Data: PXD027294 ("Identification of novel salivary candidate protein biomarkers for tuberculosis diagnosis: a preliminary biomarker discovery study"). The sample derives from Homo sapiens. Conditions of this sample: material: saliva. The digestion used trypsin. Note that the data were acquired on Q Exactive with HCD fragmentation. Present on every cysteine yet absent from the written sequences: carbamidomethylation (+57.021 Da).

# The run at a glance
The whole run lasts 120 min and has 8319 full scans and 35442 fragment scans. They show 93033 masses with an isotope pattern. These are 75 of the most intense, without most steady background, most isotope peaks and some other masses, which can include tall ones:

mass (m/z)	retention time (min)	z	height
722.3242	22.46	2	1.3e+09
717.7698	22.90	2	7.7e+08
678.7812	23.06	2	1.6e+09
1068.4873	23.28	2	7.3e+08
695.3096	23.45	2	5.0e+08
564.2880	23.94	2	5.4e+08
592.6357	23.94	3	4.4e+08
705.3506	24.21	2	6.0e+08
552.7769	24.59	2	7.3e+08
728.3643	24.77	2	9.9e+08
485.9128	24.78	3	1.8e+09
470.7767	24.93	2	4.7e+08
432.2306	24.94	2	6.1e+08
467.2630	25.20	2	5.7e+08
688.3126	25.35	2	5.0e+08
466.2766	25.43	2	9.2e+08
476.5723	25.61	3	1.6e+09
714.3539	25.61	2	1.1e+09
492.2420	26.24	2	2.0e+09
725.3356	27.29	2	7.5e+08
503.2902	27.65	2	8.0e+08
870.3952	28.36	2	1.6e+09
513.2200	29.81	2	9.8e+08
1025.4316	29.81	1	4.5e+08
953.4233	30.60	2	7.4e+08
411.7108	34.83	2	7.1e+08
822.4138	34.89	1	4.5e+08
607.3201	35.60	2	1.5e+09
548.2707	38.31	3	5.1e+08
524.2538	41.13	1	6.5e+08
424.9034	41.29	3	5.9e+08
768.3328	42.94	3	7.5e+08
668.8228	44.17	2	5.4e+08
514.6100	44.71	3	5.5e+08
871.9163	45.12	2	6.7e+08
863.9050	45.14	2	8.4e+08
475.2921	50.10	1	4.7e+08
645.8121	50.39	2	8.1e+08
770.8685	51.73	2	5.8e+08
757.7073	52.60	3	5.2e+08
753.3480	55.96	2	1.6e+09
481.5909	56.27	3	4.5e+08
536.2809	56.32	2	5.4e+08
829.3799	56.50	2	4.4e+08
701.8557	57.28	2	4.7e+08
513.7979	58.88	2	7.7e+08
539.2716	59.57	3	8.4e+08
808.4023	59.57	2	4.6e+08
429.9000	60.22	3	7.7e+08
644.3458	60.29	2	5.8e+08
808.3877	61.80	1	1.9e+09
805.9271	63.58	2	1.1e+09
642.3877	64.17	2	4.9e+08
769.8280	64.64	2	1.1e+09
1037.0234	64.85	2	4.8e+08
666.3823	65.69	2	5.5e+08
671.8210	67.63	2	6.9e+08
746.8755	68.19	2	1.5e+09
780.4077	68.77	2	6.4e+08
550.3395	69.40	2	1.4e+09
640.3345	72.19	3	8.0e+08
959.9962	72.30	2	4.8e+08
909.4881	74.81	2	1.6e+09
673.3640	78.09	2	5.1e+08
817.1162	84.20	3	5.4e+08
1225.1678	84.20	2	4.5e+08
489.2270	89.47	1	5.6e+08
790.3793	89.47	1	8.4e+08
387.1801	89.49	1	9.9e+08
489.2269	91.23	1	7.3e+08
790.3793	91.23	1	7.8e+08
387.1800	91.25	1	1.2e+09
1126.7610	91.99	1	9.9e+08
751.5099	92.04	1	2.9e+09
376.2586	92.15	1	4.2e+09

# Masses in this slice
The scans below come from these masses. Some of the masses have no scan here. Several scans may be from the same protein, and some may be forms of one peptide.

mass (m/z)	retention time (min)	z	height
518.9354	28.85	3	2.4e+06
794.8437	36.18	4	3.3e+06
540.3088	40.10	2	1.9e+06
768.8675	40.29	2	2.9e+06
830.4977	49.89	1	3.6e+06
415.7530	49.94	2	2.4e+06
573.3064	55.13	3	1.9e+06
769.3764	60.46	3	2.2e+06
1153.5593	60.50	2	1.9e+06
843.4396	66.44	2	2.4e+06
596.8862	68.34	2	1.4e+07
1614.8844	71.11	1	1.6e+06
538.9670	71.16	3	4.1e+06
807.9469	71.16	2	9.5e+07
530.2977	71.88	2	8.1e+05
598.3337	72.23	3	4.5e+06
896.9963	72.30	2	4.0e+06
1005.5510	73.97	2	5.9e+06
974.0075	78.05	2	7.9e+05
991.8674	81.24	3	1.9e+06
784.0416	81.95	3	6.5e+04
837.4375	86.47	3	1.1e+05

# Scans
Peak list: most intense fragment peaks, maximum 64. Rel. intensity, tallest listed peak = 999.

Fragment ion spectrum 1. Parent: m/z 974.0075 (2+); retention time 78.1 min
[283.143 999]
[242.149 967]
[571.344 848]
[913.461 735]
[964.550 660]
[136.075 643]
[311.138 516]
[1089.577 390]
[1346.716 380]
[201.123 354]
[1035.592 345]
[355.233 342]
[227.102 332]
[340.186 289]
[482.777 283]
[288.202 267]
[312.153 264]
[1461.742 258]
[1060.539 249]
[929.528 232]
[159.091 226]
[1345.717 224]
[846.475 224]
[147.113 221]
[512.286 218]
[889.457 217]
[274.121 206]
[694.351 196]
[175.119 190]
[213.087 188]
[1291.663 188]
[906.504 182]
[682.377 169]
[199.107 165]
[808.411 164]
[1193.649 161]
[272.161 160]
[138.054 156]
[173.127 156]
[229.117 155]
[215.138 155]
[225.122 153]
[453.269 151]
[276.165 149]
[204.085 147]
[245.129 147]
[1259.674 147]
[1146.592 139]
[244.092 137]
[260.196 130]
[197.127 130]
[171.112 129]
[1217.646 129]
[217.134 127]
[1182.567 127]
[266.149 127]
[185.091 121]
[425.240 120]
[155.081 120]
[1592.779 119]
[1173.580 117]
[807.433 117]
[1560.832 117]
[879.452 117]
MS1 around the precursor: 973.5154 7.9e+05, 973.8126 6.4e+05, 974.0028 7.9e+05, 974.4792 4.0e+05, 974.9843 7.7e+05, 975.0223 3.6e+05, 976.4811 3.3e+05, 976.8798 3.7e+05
Call: IQLMN[Deamidated]SGIGWFQPDVLK (secure)
Ions assigned:
[283.143 999] "?"
[242.149 967] "b2+"
[571.344 848] "y5+"
[913.461 735] "?"
[964.550 660] "?"
[136.075 643] "?"
[311.138 516] "?"
[1089.577 390] "y9+"
[1346.716 380] "y12+"
[201.123 354] "?"
[1035.592 345] "?"
[355.233 342] "b3+"
[227.102 332] "?"
[340.186 289] "?"
[482.777 283] "?"
[288.202 267] "?"
[312.153 264] "PDV internal"
[1461.742 258] "y13+"
[1060.539 249] "?"
[929.528 232] "?"
[159.091 226] "immonium W"
[1345.717 224] "?"
[846.475 224] "y7+"
[147.113 221] "y1+"
[512.286 218] "?"
[889.457 217] "?"
[274.121 206] "?"
[694.351 196] "?"
[175.119 190] "?"
[213.087 188] "?"
[1291.663 188] "?"
[906.504 182] "?"
[682.377 169] "y6-NH3+"
[199.107 165] "?"
[808.411 164] "?"
[1193.649 161] "?"
[272.161 160] "?"
[138.054 156] "?"
[173.127 156] "?"
[229.117 155] "?"
[215.138 155] "?"
[225.122 153] "b2-NH3+"
[453.269 151] "?"
[276.165 149] "?"
[204.085 147] "?"
[245.129 147] "?"
[1259.674 147] "y11+"
[1146.592 139] "?"
[244.092 137] "?"
[260.196 130] "y2+"
[197.127 130] "?"
[171.112 129] "?"
[1217.646 129] "?"
[217.134 127] "?"
[1182.567 127] "?"
[266.149 127] "?"
[185.091 121] "?"
[425.240 120] "PDVL internal"
[155.081 120] "?"
[1592.779 119] "y14+"
[1173.580 117] "?"
[807.433 117] "?"
[1560.832 117] "?"
[879.452 117] "?"

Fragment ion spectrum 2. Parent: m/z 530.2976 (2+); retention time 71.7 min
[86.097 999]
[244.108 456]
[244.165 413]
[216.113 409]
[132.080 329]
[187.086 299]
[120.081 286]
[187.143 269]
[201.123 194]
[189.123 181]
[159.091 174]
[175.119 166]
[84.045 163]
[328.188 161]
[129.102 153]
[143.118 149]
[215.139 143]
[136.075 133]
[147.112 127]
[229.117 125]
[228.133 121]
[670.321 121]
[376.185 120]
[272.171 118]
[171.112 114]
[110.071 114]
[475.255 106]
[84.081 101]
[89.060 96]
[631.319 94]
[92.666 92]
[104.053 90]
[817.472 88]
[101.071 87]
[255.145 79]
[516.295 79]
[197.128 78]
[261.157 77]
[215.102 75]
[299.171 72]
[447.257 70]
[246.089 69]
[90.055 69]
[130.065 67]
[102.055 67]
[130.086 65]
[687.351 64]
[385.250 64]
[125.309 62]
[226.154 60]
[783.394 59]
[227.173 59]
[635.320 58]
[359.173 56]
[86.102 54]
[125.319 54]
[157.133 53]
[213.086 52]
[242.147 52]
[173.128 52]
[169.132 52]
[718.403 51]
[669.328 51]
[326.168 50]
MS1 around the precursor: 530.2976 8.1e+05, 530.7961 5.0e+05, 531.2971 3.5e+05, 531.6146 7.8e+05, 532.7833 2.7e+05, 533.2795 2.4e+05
Call: TLMNLGGLAVA (favoured)
Ions assigned:
[86.097 999] "immonium L/I"
[244.108 456] "?"
[244.165 413] "?"
[216.113 409] "?"
[132.080 329] "?"
[187.086 299] "?"
[120.081 286] "?"
[187.143 269] "a2+"
[201.123 194] "?"
[189.123 181] "y2+"
[159.091 174] "?"
[175.119 166] "?"
[84.045 163] "?"
[328.188 161] "?"
[129.102 153] "?"
[143.118 149] "?"
[215.139 143] "b2+"
[136.075 133] "?"
[147.112 127] "?"
[229.117 125] "?"
[228.133 121] "LGG internal"
[670.321 121] "b7-NH3+"
[376.185 120] "?"
[272.171 118] "?"
[171.112 114] "y2-H2O+"
[110.071 114] "?"
[475.255 106] "?"
[84.081 101] "?"
[89.060 96] "?"
[631.319 94] "?"
[92.666 92] "?"
[104.053 90] "immonium M"
[817.472 88] "?"
[101.071 87] "?"
[255.145 79] "?"
[516.295 79] "?"
[197.128 78] "b2-H2O+"
[261.157 77] "?"
[215.102 75] "?"
[299.171 72] "GGLA internal"
[447.257 70] "?"
[246.089 69] "?"
[90.055 69] "y1+"
[130.065 67] "?"
[102.055 67] "?"
[130.086 65] "?"
[687.351 64] "b7+"
[385.250 64] "?"
[125.309 62] "?"
[226.154 60] "?"
[783.394 59] "b8-NH3+"
[227.173 59] "?"
[635.320 58] "?"
[359.173 56] "LMN internal"
[86.102 54] "?"
[125.319 54] "?"
[157.133 53] "?"
[213.086 52] "?"
[242.147 52] "?"
[173.128 52] "?"
[169.132 52] "?"
[718.403 51] "?"
[669.328 51] "b7-H2O+"
[326.168 50] "?"

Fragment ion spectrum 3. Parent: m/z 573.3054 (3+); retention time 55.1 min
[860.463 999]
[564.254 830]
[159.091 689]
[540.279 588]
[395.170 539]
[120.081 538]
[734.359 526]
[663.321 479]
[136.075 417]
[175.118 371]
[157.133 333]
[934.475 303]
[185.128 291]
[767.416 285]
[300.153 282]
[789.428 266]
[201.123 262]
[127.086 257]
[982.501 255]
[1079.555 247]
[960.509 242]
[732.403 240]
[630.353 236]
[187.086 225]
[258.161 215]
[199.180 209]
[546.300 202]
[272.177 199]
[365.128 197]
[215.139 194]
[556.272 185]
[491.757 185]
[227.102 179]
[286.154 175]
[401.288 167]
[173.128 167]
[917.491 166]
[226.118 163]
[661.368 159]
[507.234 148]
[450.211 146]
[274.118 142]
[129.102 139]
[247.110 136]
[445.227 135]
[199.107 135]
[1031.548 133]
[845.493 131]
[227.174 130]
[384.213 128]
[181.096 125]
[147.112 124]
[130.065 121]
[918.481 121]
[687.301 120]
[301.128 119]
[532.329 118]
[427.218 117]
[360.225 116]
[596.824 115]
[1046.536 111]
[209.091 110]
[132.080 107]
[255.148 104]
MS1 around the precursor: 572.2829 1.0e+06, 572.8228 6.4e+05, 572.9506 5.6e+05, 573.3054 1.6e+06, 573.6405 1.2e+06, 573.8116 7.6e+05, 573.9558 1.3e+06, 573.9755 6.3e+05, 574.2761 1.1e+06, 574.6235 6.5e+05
Call: EPWLLPSQHNDIIR (secure)
Ions assigned:
[860.463 999] "?"
[564.254 830] "PSQHN internal"
[159.091 689] "immonium W"
[540.279 588] "y9++"
[395.170 539] "b3-H2O+"
[120.081 538] "?"
[734.359 526] "?"
[663.321 479] "?"
[136.075 417] "?"
[175.118 371] "y1+"
[157.133 333] "?"
[934.475 303] "b8-NH3+"
[185.128 291] "?"
[767.416 285] "y6+"
[300.153 282] "?"
[789.428 266] "?"
[201.123 262] "?"
[127.086 257] "?"
[982.501 255] "y8+"
[1079.555 247] "y9+"
[960.509 242] "?"
[732.403 240] "?"
[630.353 236] "y5+"
[187.086 225] "?"
[258.161 215] "?"
[199.180 209] "?"
[546.300 202] "?"
[272.177 199] "?"
[365.128 197] "?"
[215.139 194] "?"
[556.272 185] "?"
[491.757 185] "y8++"
[227.102 179] "b2+"
[286.154 175] "?"
[401.288 167] "y3+"
[173.128 167] "?"
[917.491 166] "?"
[226.118 163] "?"
[661.368 159] "?"
[507.234 148] "?"
[450.211 146] "PSQH internal"
[274.118 142] "?"
[129.102 139] "?"
[247.110 136] "?"
[445.227 135] "?"
[199.107 135] "a2+"
[1031.548 133] "?"
[845.493 131] "?"
[227.174 130] "?"
[384.213 128] "y6++"
[181.096 125] "?"
[147.112 124] "?"
[130.065 121] "?"
[918.481 121] "?"
[687.301 120] "?"
[301.128 119] "?"
[532.329 118] "?"
[427.218 117] "?"
[360.225 116] "?"
[596.824 115] "y10++"
[1046.536 111] "?"
[209.091 110] "b2-H2O+"
[132.080 107] "?"
[255.148 104] "?"

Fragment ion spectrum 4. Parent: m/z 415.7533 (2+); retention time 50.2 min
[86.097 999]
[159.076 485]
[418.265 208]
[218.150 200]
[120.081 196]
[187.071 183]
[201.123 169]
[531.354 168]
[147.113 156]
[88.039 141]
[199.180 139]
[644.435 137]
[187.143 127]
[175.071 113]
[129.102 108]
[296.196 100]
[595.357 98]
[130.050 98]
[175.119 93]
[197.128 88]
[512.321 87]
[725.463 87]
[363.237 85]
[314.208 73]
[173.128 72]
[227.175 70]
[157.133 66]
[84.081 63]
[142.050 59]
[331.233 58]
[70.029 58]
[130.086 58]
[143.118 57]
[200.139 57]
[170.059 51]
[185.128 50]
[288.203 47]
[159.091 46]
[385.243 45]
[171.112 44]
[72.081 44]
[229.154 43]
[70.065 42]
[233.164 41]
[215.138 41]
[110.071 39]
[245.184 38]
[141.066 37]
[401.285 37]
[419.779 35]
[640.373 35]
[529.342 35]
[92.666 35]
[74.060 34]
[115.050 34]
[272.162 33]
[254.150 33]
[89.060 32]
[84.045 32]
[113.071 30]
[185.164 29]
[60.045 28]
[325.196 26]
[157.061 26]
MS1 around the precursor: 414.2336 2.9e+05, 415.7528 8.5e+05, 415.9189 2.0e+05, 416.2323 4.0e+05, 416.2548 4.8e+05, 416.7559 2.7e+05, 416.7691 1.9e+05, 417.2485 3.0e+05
Call: DAISLAIK (probable) / DAISLIAK (outside chance)
The order of two neighbouring residues is in doubt.
Ions assigned (best match):
[86.097 999] "immonium L/I"
[159.076 485] "a2+"
[418.265 208] "?"
[218.150 200] "?"
[120.081 196] "?"
[187.071 183] "b2+"
[201.123 169] "IS internal"
[531.354 168] "y5+"
[147.113 156] "y1+"
[88.039 141] "a1+"
[199.180 139] "?"
[644.435 137] "y6+"
[187.143 127] "?"
[175.071 113] "?"
[129.102 108] "y1-H2O+"
[296.196 100] "?"
[595.357 98] "?"
[130.050 98] "?"
[175.119 93] "?"
[197.128 88] "?"
[512.321 87] "?"
[725.463 87] "?"
[363.237 85] "?"
[314.208 73] "y3-NH3+"
[173.128 72] "IS-CO internal"
[227.175 70] "?"
[157.133 66] "AI-CO internal"
[84.081 63] "immonium K-NH3"
[142.050 59] "?"
[331.233 58] "y3+"
[70.029 58] "?"
[130.086 58] "y1-NH3+"
[143.118 57] "?"
[200.139 57] "?"
[170.059 51] "?"
[185.128 50] "AI internal"
[288.203 47] "?"
[159.091 46] "?"
[385.243 45] "AISL internal"
[171.112 44] "?"
[72.081 44] "?"
[229.154 43] "?"
[70.065 42] "?"
[233.164 41] "?"
[215.138 41] "?"
[110.071 39] "?"
[245.184 38] "?"
[141.066 37] "?"
[401.285 37] "?"
[419.779 35] "?"
[640.373 35] "?"
[529.342 35] "?"
[92.666 35] "?"
[74.060 34] "?"
[115.050 34] "?"
[272.162 33] "a3+"
[254.150 33] "?"
[89.060 32] "?"
[84.045 32] "?"
[113.071 30] "?"
[185.164 29] "?"
[60.045 28] "immonium S"
[325.196 26] "?"
[157.061 26] "?"

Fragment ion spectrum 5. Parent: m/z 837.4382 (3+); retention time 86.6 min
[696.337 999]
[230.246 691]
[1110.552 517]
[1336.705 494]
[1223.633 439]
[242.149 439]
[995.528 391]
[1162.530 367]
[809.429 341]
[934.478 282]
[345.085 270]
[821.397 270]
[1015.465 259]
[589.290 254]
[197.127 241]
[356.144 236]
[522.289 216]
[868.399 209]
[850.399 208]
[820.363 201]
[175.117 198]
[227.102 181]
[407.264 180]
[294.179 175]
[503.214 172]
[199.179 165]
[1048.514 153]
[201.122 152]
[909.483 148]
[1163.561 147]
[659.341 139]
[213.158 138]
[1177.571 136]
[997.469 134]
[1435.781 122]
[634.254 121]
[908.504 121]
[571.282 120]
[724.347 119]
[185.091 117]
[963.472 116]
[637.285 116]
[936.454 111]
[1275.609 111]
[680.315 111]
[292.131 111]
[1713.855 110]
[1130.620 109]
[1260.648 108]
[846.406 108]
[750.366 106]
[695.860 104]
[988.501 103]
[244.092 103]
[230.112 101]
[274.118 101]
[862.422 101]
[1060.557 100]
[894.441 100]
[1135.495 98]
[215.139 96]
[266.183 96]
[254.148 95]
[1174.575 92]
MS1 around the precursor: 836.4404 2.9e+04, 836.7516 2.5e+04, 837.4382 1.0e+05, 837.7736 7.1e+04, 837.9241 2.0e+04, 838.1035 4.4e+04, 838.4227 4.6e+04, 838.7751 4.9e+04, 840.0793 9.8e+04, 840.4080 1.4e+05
Call: AAVLSPEEFMVLLDSVLPESAHR (probable)
Ions assigned:
[696.337 999] "y6+"
[230.246 691] "?"
[1110.552 517] "y10+"
[1336.705 494] "y12+"
[1223.633 439] "y11+"
[242.149 439] "b3+"
[995.528 391] "y9+"
[1162.530 367] "?"
[809.429 341] "y7+"
[934.478 282] "?"
[345.085 270] "?"
[821.397 270] "?"
[1015.465 259] "?"
[589.290 254] "?"
[197.127 241] "?"
[356.144 236] "PEE internal"
[522.289 216] "?"
[868.399 209] "?"
[850.399 208] "?"
[820.363 201] "?"
[175.117 198] "y1+"
[227.102 181] "?"
[407.264 180] "?"
[294.179 175] "?"
[503.214 172] "PEEF internal"
[199.179 165] "?"
[1048.514 153] "?"
[201.122 152] "?"
[909.483 148] "?"
[1163.561 147] "?"
[659.341 139] "?"
[213.158 138] "?"
[1177.571 136] "?"
[997.469 134] "?"
[1435.781 122] "y13+"
[634.254 121] "PEEFM internal"
[908.504 121] "y8+"
[571.282 120] "?"
[724.347 119] "?"
[185.091 117] "?"
[963.472 116] "?"
[637.285 116] "?"
[936.454 111] "?"
[1275.609 111] "?"
[680.315 111] "?"
[292.131 111] "?"
[1713.855 110] "?"
[1130.620 109] "?"
[1260.648 108] "?"
[846.406 108] "?"
[750.366 106] "?"
[695.860 104] "?"
[988.501 103] "?"
[244.092 103] "?"
[230.112 101] "?"
[274.118 101] "?"
[862.422 101] "?"
[1060.557 100] "?"
[894.441 100] "?"
[1135.495 98] "?"
[215.139 96] "?"
[266.183 96] "?"
[254.148 95] "?"
[1174.575 92] "b11+"

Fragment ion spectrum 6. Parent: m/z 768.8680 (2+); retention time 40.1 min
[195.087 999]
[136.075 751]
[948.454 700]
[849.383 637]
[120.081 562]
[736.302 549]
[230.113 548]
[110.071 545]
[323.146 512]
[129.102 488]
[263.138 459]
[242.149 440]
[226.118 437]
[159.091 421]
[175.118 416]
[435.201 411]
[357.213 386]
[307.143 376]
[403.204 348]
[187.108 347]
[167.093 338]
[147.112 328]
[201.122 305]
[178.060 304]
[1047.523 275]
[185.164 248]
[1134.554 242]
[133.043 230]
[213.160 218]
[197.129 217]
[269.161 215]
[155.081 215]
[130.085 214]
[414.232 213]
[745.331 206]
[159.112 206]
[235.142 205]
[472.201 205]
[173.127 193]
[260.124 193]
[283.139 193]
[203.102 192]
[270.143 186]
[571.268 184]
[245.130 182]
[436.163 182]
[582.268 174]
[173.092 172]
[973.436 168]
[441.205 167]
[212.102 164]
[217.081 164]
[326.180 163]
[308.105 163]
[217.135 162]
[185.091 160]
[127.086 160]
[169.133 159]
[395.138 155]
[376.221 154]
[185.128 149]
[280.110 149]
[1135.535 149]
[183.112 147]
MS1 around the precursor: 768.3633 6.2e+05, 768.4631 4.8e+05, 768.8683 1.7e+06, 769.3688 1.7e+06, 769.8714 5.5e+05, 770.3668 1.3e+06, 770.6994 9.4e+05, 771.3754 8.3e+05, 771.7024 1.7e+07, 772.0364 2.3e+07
Call: GHQLQLDYFGACK (secure)
Ions assigned:
[195.087 999] "b2+"
[136.075 751] "immonium Y"
[948.454 700] "?"
[849.383 637] "?"
[120.081 562] "immonium F"
[736.302 549] "?"
[230.113 548] "?"
[110.071 545] "immonium H"
[323.146 512] "b3+"
[129.102 488] "y1-H2O+"
[263.138 459] "?"
[242.149 440] "?"
[226.118 437] "?"
[159.091 421] "?"
[175.118 416] "?"
[435.201 411] "y4+"
[357.213 386] "?"
[307.143 376] "y2+"
[403.204 348] "?"
[187.108 347] "?"
[167.093 338] "a2+"
[147.112 328] "y1+"
[201.122 305] "?"
[178.060 304] "?"
[1047.523 275] "?"
[185.164 248] "?"
[1134.554 242] "?"
[133.043 230] "immonium C(cam)"
[213.160 218] "?"
[197.129 217] "?"
[269.161 215] "?"
[155.081 215] "?"
[130.085 214] "y1-NH3+"
[414.232 213] "?"
[745.331 206] "y6+"
[159.112 206] "?"
[235.142 205] "?"
[472.201 205] "?"
[173.127 193] "?"
[260.124 193] "?"
[283.139 193] "?"
[203.102 192] "?"
[270.143 186] "?"
[571.268 184] "b10-H2O++"
[245.130 182] "?"
[436.163 182] "FGAC internal"
[582.268 174] "y5+"
[173.092 172] "?"
[973.436 168] "y8+"
[441.205 167] "?"
[212.102 164] "?"
[217.081 164] "?"
[326.180 163] "?"
[308.105 163] "?"
[217.135 162] "?"
[185.091 160] "?"
[127.086 160] "?"
[169.133 159] "?"
[395.138 155] "?"
[376.221 154] "?"
[185.128 149] "?"
[280.110 149] "?"
[1135.535 149] "?"
[183.112 147] "?"

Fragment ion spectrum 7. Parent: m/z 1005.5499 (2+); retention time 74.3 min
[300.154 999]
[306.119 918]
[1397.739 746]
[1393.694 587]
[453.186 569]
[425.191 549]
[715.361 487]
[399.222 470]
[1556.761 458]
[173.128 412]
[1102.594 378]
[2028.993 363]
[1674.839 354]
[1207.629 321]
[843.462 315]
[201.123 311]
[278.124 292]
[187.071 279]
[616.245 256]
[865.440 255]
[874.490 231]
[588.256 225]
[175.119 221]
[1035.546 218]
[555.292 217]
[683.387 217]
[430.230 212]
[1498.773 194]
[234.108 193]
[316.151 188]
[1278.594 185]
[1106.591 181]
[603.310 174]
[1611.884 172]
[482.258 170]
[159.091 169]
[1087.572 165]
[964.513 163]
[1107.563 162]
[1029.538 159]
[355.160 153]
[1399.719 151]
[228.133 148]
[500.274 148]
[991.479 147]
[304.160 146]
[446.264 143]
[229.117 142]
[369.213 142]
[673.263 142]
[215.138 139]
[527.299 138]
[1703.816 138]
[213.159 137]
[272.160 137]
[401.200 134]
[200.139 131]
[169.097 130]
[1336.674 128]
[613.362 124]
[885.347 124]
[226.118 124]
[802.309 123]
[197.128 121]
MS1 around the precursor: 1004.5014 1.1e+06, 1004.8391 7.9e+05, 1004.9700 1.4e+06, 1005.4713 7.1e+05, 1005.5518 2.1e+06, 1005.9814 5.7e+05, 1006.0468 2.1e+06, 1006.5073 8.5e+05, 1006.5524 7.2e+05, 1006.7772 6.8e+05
Call: no reliable match

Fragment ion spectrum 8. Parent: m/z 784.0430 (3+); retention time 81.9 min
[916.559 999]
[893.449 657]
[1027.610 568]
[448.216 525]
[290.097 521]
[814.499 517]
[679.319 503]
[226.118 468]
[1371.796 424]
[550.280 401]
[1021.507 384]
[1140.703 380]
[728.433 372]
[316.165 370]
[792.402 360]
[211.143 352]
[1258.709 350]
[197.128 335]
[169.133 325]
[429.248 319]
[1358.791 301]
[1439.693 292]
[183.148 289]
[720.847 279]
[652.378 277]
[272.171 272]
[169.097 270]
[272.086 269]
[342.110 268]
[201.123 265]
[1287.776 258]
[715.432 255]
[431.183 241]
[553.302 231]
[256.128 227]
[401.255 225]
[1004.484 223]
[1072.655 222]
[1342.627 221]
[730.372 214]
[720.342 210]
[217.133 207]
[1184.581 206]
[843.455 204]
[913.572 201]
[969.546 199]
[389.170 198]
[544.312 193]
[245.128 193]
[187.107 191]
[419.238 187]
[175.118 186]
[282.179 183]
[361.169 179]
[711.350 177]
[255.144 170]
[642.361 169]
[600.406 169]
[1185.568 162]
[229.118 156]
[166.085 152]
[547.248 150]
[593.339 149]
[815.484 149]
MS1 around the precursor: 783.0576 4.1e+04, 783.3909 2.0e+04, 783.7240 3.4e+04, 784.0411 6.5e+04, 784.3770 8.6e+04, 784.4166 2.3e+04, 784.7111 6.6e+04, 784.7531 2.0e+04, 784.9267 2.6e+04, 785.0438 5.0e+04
Call: SSDVFDIFPGTYQTLEMFPR (secure)
Ions assigned:
[916.559 999] "?"
[893.449 657] "y7+"
[1027.610 568] "?"
[448.216 525] "?"
[290.097 521] "b3+"
[814.499 517] "?"
[679.319 503] "y5+"
[226.118 468] "?"
[1371.796 424] "?"
[550.280 401] "y4+"
[1021.507 384] "y8+"
[1140.703 380] "?"
[728.433 372] "?"
[316.165 370] "?"
[792.402 360] "y6+"
[211.143 352] "?"
[1258.709 350] "?"
[197.128 335] "?"
[169.133 325] "?"
[429.248 319] "?"
[1358.791 301] "?"
[1439.693 292] "y12+"
[183.148 289] "?"
[720.847 279] "y12++ 13C"
[652.378 277] "?"
[272.171 272] "y2+"
[169.097 270] "?"
[272.086 269] "b3-H2O+"
[342.110 268] "?"
[201.123 265] "?"
[1287.776 258] "?"
[715.432 255] "?"
[431.183 241] "?"
[553.302 231] "?"
[256.128 227] "PGT internal"
[401.255 225] "?"
[1004.484 223] "y8-NH3+"
[1072.655 222] "?"
[1342.627 221] "?"
[730.372 214] "?"
[720.342 210] "y12++"
[217.133 207] "?"
[1184.581 206] "y9+"
[843.455 204] "?"
[913.572 201] "?"
[969.546 199] "?"
[389.170 198] "?"
[544.312 193] "?"
[245.128 193] "?"
[187.107 191] "?"
[419.238 187] "y3+"
[175.118 186] "y1+"
[282.179 183] "?"
[361.169 179] "?"
[711.350 177] "y12-H2O++"
[255.144 170] "y2-NH3+"
[642.361 169] "?"
[600.406 169] "?"
[1185.568 162] "?"
[229.118 156] "?"
[166.085 152] "?"
[547.248 150] "PGTYQ internal"
[593.339 149] "?"
[815.484 149] "?"

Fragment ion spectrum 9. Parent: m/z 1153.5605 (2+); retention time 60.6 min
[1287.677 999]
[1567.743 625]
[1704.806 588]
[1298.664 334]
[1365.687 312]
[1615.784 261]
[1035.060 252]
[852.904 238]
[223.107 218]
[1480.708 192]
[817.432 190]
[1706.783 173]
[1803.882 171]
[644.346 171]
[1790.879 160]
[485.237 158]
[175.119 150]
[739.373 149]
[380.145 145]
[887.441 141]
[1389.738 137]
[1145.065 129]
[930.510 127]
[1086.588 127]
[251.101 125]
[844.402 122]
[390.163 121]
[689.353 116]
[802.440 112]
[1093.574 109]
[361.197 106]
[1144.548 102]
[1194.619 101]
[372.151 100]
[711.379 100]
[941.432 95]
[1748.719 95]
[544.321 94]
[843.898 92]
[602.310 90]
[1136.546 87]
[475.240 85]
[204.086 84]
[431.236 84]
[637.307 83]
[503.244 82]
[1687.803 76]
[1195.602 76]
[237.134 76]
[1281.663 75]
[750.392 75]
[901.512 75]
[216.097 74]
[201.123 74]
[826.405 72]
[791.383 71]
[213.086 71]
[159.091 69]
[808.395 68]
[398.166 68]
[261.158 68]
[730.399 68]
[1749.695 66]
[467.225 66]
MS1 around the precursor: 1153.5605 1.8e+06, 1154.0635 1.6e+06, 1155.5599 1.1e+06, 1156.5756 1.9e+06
Call: SSQSLVHSDGNTYLSWLQQR (secure)
Ions assigned:
[1287.677 999] "?"
[1567.743 625] "y13+"
[1704.806 588] "y14+"
[1298.664 334] "?"
[1365.687 312] "y11+"
[1615.784 261] "?"
[1035.060 252] "?"
[852.904 238] "y14++"
[223.107 218] "?"
[1480.708 192] "y12+"
[817.432 190] "y6+"
[1706.783 173] "?"
[1803.882 171] "y15+"
[644.346 171] "?"
[1790.879 160] "?"
[485.237 158] "b5-H2O+"
[175.119 150] "y1+"
[739.373 149] "b7+"
[380.145 145] "?"
[887.441 141] "?"
[1389.738 137] "?"
[1145.065 129] "prec-NH3++"
[930.510 127] "y7+"
[1086.588 127] "?"
[251.101 125] "?"
[844.402 122] "y14-NH3++"
[390.163 121] "b4+"
[689.353 116] "?"
[802.440 112] "?"
[1093.574 109] "y8+"
[361.197 106] "?"
[1144.548 102] "prec-H2O++"
[1194.619 101] "y9+"
[372.151 100] "b4-H2O+"
[711.379 100] "a7+"
[941.432 95] "b9+"
[1748.719 95] "?"
[544.321 94] "y4+"
[843.898 92] "y14-H2O++"
[602.310 90] "b6+"
[1136.546 87] "?"
[475.240 85] "?"
[204.086 84] "?"
[431.236 84] "y3+"
[637.307 83] "?"
[503.244 82] "b5+"
[1687.803 76] "y14-NH3+"
[1195.602 76] "?"
[237.134 76] "VH internal"
[1281.663 75] "?"
[750.392 75] "?"
[901.512 75] "?"
[216.097 74] "SQ internal"
[201.123 74] "SL internal"
[826.405 72] "b8+"
[791.383 71] "?"
[213.086 71] "?"
[159.091 69] "immonium W"
[808.395 68] "b8-H2O+"
[398.166 68] "?"
[261.158 68] "?"
[730.399 68] "y5+"
[1749.695 66] "?"
[467.225 66] "?"

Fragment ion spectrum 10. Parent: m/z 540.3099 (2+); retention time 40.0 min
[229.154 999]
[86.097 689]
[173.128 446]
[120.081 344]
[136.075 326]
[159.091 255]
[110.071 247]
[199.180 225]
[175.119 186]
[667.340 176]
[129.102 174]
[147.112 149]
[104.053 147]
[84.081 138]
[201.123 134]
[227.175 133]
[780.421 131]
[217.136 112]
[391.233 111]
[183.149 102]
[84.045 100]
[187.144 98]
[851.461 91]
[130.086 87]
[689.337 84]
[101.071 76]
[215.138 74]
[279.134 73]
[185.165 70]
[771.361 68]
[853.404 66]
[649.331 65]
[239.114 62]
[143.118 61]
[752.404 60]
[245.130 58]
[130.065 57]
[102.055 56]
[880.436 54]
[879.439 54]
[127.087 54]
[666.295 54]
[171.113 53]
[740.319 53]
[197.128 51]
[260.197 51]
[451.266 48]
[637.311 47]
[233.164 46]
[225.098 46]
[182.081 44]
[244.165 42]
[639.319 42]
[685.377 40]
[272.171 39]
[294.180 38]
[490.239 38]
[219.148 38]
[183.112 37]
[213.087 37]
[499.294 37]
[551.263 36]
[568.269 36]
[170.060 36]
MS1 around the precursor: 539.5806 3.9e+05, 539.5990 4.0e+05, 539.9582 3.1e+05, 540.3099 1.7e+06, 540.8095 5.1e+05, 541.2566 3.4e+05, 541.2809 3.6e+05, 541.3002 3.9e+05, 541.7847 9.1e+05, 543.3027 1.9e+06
Call: VLTHSELAPL (uncertain)
Ions assigned:
[229.154 999] "y2+"
[86.097 689] "immonium L/I"
[173.128 446] "?"
[120.081 344] "?"
[136.075 326] "?"
[159.091 255] "?"
[110.071 247] "immonium H"
[199.180 225] "?"
[175.119 186] "?"
[667.340 176] "b6+"
[129.102 174] "?"
[147.112 149] "?"
[104.053 147] "?"
[84.081 138] "?"
[201.123 134] "?"
[227.175 133] "?"
[780.421 131] "b7+"
[217.136 112] "?"
[391.233 111] "?"
[183.149 102] "?"
[84.045 100] "immonium E-H2O"
[187.144 98] "?"
[851.461 91] "b8+"
[130.086 87] "?"
[689.337 84] "?"
[101.071 76] "?"
[215.138 74] "?"
[279.134 73] "?"
[185.165 70] "a2+"
[771.361 68] "?"
[853.404 66] "?"
[649.331 65] "b6-H2O+"
[239.114 62] "?"
[143.118 61] "?"
[752.404 60] "?"
[245.130 58] "?"
[130.065 57] "?"
[102.055 56] "immonium E"
[880.436 54] "?"
[879.439 54] "?"
[127.087 54] "?"
[666.295 54] "?"
[171.113 53] "?"
[740.319 53] "?"
[197.128 51] "?"
[260.197 51] "?"
[451.266 48] "b4+"
[637.311 47] "?"
[233.164 46] "?"
[225.098 46] "?"
[182.081 44] "?"
[244.165 42] "?"
[639.319 42] "?"
[685.377 40] "?"
[272.171 39] "?"
[294.180 38] "?"
[490.239 38] "?"
[219.148 38] "?"
[183.112 37] "?"
[213.087 37] "?"
[499.294 37] "?"
[551.263 36] "?"
[568.269 36] "?"
[170.060 36] "?"

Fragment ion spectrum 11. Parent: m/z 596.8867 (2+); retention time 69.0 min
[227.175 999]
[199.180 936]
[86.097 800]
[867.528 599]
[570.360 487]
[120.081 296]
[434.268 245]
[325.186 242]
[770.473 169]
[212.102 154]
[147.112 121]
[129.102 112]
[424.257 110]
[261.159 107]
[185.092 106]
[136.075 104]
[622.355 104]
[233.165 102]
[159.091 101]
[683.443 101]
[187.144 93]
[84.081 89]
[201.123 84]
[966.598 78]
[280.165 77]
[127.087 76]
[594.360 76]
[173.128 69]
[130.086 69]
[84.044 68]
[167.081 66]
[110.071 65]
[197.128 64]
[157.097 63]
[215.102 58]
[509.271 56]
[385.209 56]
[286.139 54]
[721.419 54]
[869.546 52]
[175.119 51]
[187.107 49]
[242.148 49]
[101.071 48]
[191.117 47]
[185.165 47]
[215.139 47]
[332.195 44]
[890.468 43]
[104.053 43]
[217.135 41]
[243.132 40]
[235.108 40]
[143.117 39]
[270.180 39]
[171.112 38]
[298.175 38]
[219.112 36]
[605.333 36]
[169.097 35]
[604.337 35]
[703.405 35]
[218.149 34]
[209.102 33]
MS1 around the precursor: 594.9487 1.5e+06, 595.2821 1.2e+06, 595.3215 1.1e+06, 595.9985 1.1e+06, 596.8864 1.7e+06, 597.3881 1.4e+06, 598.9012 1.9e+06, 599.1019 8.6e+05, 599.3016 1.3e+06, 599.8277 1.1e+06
Call: LLVPSLPNLVK (secure)
Ions assigned:
[227.175 999] "b2+"
[199.180 936] "a2+"
[86.097 800] "immonium L/I"
[867.528 599] "y8+"
[570.360 487] "y5+"
[120.081 296] "?"
[434.268 245] "y8++"
[325.186 242] "LPN internal"
[770.473 169] "y7+"
[212.102 154] "PN internal"
[147.112 121] "y1+"
[129.102 112] "y1-H2O+"
[424.257 110] "PNLV internal"
[261.159 107] "?"
[185.092 106] "PS internal"
[136.075 104] "?"
[622.355 104] "PSLPNL internal"
[233.165 102] "?"
[159.091 101] "?"
[683.443 101] "y6+"
[187.144 93] "?"
[84.081 89] "immonium K-NH3"
[201.123 84] "SL internal"
[966.598 78] "y9+"
[280.165 77] "PSL-H2O internal"
[127.087 76] "?"
[594.360 76] "?"
[173.128 69] "SL-CO internal"
[130.086 69] "y1-NH3+"
[84.044 68] "?"
[167.081 66] "PS-H2O internal"
[110.071 65] "?"
[197.128 64] "VP internal"
[157.097 63] "PS-CO internal"
[215.102 58] "?"
[509.271 56] "PSLPN internal"
[385.209 56] "?"
[286.139 54] "?"
[721.419 54] "?"
[869.546 52] "?"
[175.119 51] "?"
[187.107 49] "?"
[242.148 49] "?"
[101.071 48] "?"
[191.117 47] "?"
[185.165 47] "?"
[215.139 47] "?"
[332.195 44] "?"
[890.468 43] "?"
[104.053 43] "?"
[217.135 41] "?"
[243.132 40] "?"
[235.108 40] "?"
[143.117 39] "?"
[270.180 39] "?"
[171.112 38] "?"
[298.175 38] "PSL internal"
[219.112 36] "?"
[605.333 36] "?"
[169.097 35] "?"
[604.337 35] "?"
[703.405 35] "?"
[218.149 34] "?"
[209.102 33] "?"

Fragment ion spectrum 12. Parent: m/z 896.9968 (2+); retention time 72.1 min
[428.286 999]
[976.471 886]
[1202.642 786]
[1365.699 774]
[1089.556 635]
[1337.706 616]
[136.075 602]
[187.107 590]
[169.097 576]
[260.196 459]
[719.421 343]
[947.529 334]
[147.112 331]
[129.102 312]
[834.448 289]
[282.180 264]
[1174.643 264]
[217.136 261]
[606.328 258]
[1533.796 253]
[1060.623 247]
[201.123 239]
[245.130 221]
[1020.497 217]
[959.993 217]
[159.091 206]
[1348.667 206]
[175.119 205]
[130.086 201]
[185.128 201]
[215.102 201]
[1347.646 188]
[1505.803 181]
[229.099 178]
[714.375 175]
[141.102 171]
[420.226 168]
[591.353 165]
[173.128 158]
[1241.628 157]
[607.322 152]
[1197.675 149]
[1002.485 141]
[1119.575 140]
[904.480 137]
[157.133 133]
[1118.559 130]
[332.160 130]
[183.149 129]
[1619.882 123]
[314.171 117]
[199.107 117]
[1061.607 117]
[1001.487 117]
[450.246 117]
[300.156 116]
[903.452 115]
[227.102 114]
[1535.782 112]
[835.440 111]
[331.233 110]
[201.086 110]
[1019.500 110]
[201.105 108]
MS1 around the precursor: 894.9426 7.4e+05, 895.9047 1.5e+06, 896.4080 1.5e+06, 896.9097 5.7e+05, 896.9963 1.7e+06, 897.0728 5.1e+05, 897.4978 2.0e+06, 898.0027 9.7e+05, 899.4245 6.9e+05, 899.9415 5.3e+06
Call: SIDRLEFDLLYPAIK (secure)
Ions assigned:
[428.286 999] "y4+"
[976.471 886] "b8+"
[1202.642 786] "b10+"
[1365.699 774] "b11+"
[1089.556 635] "b9+"
[1337.706 616] "a11+"
[136.075 602] "immonium Y"
[187.107 590] "?"
[169.097 576] "PA internal"
[260.196 459] "y2+"
[719.421 343] "?"
[947.529 334] "?"
[147.112 331] "y1+"
[129.102 312] "y1-H2O+"
[834.448 289] "?"
[282.180 264] "PAI internal"
[1174.643 264] "a10+"
[217.136 261] "?"
[606.328 258] "?"
[1533.796 253] "b13+"
[1060.623 247] "?"
[201.123 239] "b2+"
[245.130 221] "?"
[1020.497 217] "?"
[959.993 217] "?"
[159.091 206] "?"
[1348.667 206] "b11-NH3+"
[175.119 205] "?"
[130.086 201] "y1-NH3+"
[185.128 201] "AI internal"
[215.102 201] "?"
[1347.646 188] "?"
[1505.803 181] "a13+"
[229.099 178] "?"
[714.375 175] "b6+"
[141.102 171] "PA-CO internal"
[420.226 168] "?"
[591.353 165] "y5+"
[173.128 158] "a2+"
[1241.628 157] "?"
[607.322 152] "?"
[1197.675 149] "?"
[1002.485 141] "?"
[1119.575 140] "?"
[904.480 137] "?"
[157.133 133] "AI-CO internal"
[1118.559 130] "?"
[332.160 130] "YPA internal"
[183.149 129] "?"
[1619.882 123] "?"
[314.171 117] "?"
[199.107 117] "?"
[1061.607 117] "y9-H2O+"
[1001.487 117] "?"
[450.246 117] "?"
[300.156 116] "?"
[903.452 115] "?"
[227.102 114] "?"
[1535.782 112] "?"
[835.440 111] "?"
[331.233 110] "y3+"
[201.086 110] "?"
[1019.500 110] "?"
[201.105 108] "?"

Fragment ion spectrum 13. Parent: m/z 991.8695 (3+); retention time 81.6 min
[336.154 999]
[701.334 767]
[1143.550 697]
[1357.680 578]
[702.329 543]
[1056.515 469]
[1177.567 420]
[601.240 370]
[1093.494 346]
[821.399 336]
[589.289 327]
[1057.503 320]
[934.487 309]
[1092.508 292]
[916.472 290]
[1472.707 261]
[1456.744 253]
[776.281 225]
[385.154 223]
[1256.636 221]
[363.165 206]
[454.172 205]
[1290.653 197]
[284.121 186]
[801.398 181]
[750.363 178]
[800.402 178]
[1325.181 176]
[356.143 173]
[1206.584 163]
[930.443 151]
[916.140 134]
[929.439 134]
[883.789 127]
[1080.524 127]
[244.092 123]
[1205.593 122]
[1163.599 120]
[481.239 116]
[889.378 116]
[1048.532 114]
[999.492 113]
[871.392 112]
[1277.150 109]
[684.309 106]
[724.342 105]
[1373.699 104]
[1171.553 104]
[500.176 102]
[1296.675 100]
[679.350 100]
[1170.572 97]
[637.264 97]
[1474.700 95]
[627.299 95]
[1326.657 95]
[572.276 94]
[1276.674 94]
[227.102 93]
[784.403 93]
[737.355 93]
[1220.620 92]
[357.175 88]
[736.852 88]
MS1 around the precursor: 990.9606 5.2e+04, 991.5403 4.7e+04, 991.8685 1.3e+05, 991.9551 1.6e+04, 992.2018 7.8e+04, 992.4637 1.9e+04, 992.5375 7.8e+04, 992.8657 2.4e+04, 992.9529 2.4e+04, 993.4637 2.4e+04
Call: AVISTVERGAGRGRPQAKPIPEAEEAQR (outside chance) / LNIGDQIMSINGTSLVGLPLSTCQSIIK as its M+1 isotope (outside chance)
More than one sequence is compatible with the scan.
Ions assigned (best match):
[336.154 999] "?"
[701.334 767] "?"
[1143.550 697] "?"
[1357.680 578] "?"
[702.329 543] "?"
[1056.515 469] "?"
[1177.567 420] "?"
[601.240 370] "?"
[1093.494 346] "?"
[821.399 336] "?"
[589.289 327] "?"
[1057.503 320] "?"
[934.487 309] "?"
[1092.508 292] "?"
[916.472 290] "?"
[1472.707 261] "?"
[1456.744 253] "?"
[776.281 225] "?"
[385.154 223] "?"
[1256.636 221] "?"
[363.165 206] "?"
[454.172 205] "?"
[1290.653 197] "?"
[284.121 186] "?"
[801.398 181] "?"
[750.363 178] "?"
[800.402 178] "?"
[1325.181 176] "?"
[356.143 173] "?"
[1206.584 163] "?"
[930.443 151] "y8+ 13C"
[916.140 134] "?"
[929.439 134] "y8+"
[883.789 127] "?"
[1080.524 127] "?"
[244.092 123] "?"
[1205.593 122] "?"
[1163.599 120] "?"
[481.239 116] "?"
[889.378 116] "?"
[1048.532 114] "?"
[999.492 113] "?"
[871.392 112] "?"
[1277.150 109] "?"
[684.309 106] "?"
[724.342 105] "?"
[1373.699 104] "?"
[1171.553 104] "?"
[500.176 102] "?"
[1296.675 100] "?"
[679.350 100] "?"
[1170.572 97] "?"
[637.264 97] "?"
[1474.700 95] "?"
[627.299 95] "?"
[1326.657 95] "?"
[572.276 94] "?"
[1276.674 94] "?"
[227.102 93] "?"
[784.403 93] "?"
[737.355 93] "?"
[1220.620 92] "?"
[357.175 88] "?"
[736.852 88] "?"

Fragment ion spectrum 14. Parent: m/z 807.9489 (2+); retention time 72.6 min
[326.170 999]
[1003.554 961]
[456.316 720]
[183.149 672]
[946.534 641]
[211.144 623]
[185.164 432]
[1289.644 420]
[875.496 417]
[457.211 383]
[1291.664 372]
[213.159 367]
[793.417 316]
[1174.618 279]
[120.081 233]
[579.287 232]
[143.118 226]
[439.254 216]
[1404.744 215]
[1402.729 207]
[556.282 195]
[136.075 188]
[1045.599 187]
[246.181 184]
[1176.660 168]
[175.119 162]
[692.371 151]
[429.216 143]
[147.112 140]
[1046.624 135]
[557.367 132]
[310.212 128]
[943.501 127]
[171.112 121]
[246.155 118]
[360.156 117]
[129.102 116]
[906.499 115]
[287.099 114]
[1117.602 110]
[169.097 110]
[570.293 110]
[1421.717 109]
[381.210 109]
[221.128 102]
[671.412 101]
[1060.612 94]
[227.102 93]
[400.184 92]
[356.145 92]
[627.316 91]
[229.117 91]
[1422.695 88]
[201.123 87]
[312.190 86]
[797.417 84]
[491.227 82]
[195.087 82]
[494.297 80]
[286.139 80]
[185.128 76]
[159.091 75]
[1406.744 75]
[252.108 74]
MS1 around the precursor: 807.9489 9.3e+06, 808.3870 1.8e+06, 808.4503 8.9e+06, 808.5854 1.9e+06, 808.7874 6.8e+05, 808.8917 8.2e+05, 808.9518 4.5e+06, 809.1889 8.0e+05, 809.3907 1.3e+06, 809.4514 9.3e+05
Call: IPLDMVAGFNTPLVK (secure)
Ions assigned:
[326.170 999] "PLD internal"
[1003.554 961] "?"
[456.316 720] "y4+"
[183.149 672] "a2+"
[946.534 641] "y9+"
[211.144 623] "b2+"
[185.164 432] "?"
[1289.644 420] "?"
[875.496 417] "y8+"
[457.211 383] "PLDM internal"
[1291.664 372] "y12+"
[213.159 367] "?"
[793.417 316] "?"
[1174.618 279] "?"
[120.081 233] "immonium F"
[579.287 232] "?"
[143.118 226] "?"
[439.254 216] "b4+"
[1404.744 215] "y13+"
[1402.729 207] "?"
[556.282 195] "PLDMV internal"
[136.075 188] "?"
[1045.599 187] "y10+"
[246.181 184] "y2+"
[1176.660 168] "?"
[175.119 162] "?"
[692.371 151] "?"
[429.216 143] "?"
[147.112 140] "y1+"
[1046.624 135] "?"
[557.367 132] "y5+"
[310.212 128] "PLV internal"
[943.501 127] "?"
[171.112 121] "?"
[246.155 118] "?"
[360.156 117] "LDM internal"
[129.102 116] "y1-H2O+"
[906.499 115] "?"
[287.099 114] "?"
[1117.602 110] "?"
[169.097 110] "?"
[570.293 110] "b5+"
[1421.717 109] "?"
[381.210 109] "?"
[221.128 102] "?"
[671.412 101] "y6+"
[1060.612 94] "?"
[227.102 93] "?"
[400.184 92] "?"
[356.145 92] "?"
[627.316 91] "PLDMVA internal"
[229.117 91] "?"
[1422.695 88] "?"
[201.123 87] "?"
[312.190 86] "TPL internal"
[797.417 84] "b8+"
[491.227 82] "?"
[195.087 82] "?"
[494.297 80] "?"
[286.139 80] "?"
[185.128 76] "?"
[159.091 75] "?"
[1406.744 75] "?"
[252.108 74] "?"

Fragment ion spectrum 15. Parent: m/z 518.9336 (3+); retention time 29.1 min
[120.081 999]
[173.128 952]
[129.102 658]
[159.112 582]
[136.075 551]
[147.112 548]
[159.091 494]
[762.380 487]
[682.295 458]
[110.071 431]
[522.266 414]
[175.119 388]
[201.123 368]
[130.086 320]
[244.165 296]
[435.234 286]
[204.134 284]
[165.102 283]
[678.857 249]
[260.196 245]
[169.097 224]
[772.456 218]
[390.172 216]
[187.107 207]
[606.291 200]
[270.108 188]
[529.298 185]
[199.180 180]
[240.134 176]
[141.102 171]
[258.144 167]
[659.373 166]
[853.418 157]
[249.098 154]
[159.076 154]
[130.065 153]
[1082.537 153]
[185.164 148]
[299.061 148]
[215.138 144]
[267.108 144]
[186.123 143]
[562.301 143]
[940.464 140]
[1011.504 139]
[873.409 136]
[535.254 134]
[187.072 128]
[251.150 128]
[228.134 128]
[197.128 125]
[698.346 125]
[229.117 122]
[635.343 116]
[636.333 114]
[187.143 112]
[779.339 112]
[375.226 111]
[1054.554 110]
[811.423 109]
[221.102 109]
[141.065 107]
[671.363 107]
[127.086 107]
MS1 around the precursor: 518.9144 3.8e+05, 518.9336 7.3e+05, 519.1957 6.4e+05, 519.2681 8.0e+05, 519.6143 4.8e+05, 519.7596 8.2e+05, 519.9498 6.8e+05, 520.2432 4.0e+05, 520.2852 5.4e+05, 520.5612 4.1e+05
Call: SVPAAEHSTITAWGK (favoured)
Ions assigned:
[120.081 999] "?"
[173.128 952] "?"
[129.102 658] "y1-H2O+"
[159.112 582] "a2+"
[136.075 551] "?"
[147.112 548] "y1+"
[159.091 494] "immonium W"
[762.380 487] "?"
[682.295 458] "?"
[110.071 431] "immonium H"
[522.266 414] "?"
[175.119 388] "?"
[201.123 368] "?"
[130.086 320] "y1-NH3+"
[244.165 296] "?"
[435.234 286] "?"
[204.134 284] "y2+"
[165.102 283] "?"
[678.857 249] "?"
[260.196 245] "?"
[169.097 224] "b2-H2O+"
[772.456 218] "?"
[390.172 216] "?"
[187.107 207] "b2+"
[606.291 200] "?"
[270.108 188] "?"
[529.298 185] "?"
[199.180 180] "?"
[240.134 176] "PAA internal"
[141.102 171] "?"
[258.144 167] "?"
[659.373 166] "?"
[853.418 157] "?"
[249.098 154] "?"
[159.076 154] "?"
[130.065 153] "?"
[1082.537 153] "?"
[185.164 148] "?"
[299.061 148] "?"
[215.138 144] "?"
[267.108 144] "?"
[186.123 143] "y2-H2O+"
[562.301 143] "y5+"
[940.464 140] "?"
[1011.504 139] "?"
[873.409 136] "?"
[535.254 134] "?"
[187.072 128] "?"
[251.150 128] "?"
[228.134 128] "?"
[197.128 125] "?"
[698.346 125] "?"
[229.117 122] "?"
[635.343 116] "?"
[636.333 114] "?"
[187.143 112] "?"
[779.339 112] "?"
[375.226 111] "?"
[1054.554 110] "?"
[811.423 109] "?"
[221.102 109] "?"
[141.065 107] "?"
[671.363 107] "?"
[127.086 107] "?"

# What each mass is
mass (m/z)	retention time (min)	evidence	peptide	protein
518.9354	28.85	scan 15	SVPAAEHSTITAWGK (uncertain)	NAMPT, if the peptide is right
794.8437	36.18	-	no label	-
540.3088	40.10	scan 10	VLTHSELAPL (uncertain)	SPARCL1, if the peptide is right
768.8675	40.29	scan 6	GHQLQLDYFGACK	SPARCL1
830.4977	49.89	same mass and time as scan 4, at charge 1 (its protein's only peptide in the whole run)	DAISLAIK	APBA1 (rests on one peptide)
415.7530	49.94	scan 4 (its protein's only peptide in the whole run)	DAISLAIK	APBA1 (rests on one peptide)
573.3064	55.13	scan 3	EPWLLPSQHNDIIR	GANAB
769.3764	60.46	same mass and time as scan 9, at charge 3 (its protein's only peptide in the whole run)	SSQSLVHSDGNTYLSWLQQR	IGKV2D-24 (or a close relative) (rests on one peptide)
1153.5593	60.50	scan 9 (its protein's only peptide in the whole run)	SSQSLVHSDGNTYLSWLQQR	IGKV2D-24 (or a close relative) (rests on one peptide)
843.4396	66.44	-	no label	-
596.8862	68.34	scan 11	LLVPSLPNLVK	BPIFB1
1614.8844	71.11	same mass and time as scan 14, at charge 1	IPLDMVAGFNTPLVK	BPIFB1
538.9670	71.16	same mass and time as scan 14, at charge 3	IPLDMVAGFNTPLVK	BPIFB1
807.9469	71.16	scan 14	IPLDMVAGFNTPLVK	BPIFB1
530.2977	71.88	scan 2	TLMNLGGLAVA (uncertain)	TAGLN2, if the peptide is right
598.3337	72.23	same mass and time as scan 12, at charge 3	SIDRLEFDLLYPAIK	BPIFB1
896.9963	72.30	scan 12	SIDRLEFDLLYPAIK	BPIFB1
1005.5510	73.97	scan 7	no label	-
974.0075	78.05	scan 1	IQLMN[Deamidated]SGIGWFQPDVLK	BPIFB1
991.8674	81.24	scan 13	AVISTVERGAGRGRPQAKPIPEAEEAQR (only a guess)	-
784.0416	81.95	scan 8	SSDVFDIFPGTYQTLEMFPR	CP
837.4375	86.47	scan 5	AAVLSPEEFMVLLDSVLPESAHR	BPIFB1

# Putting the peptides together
- Scans 1, 5, 11, 12 and 14: 5 peptides of BPI fold-containing family B member 1 (BPIFB1, Q8TDL5). These scans cover residues 112-126, 187-197, 226-240, 294-316 and 407-423 of its 484 residues.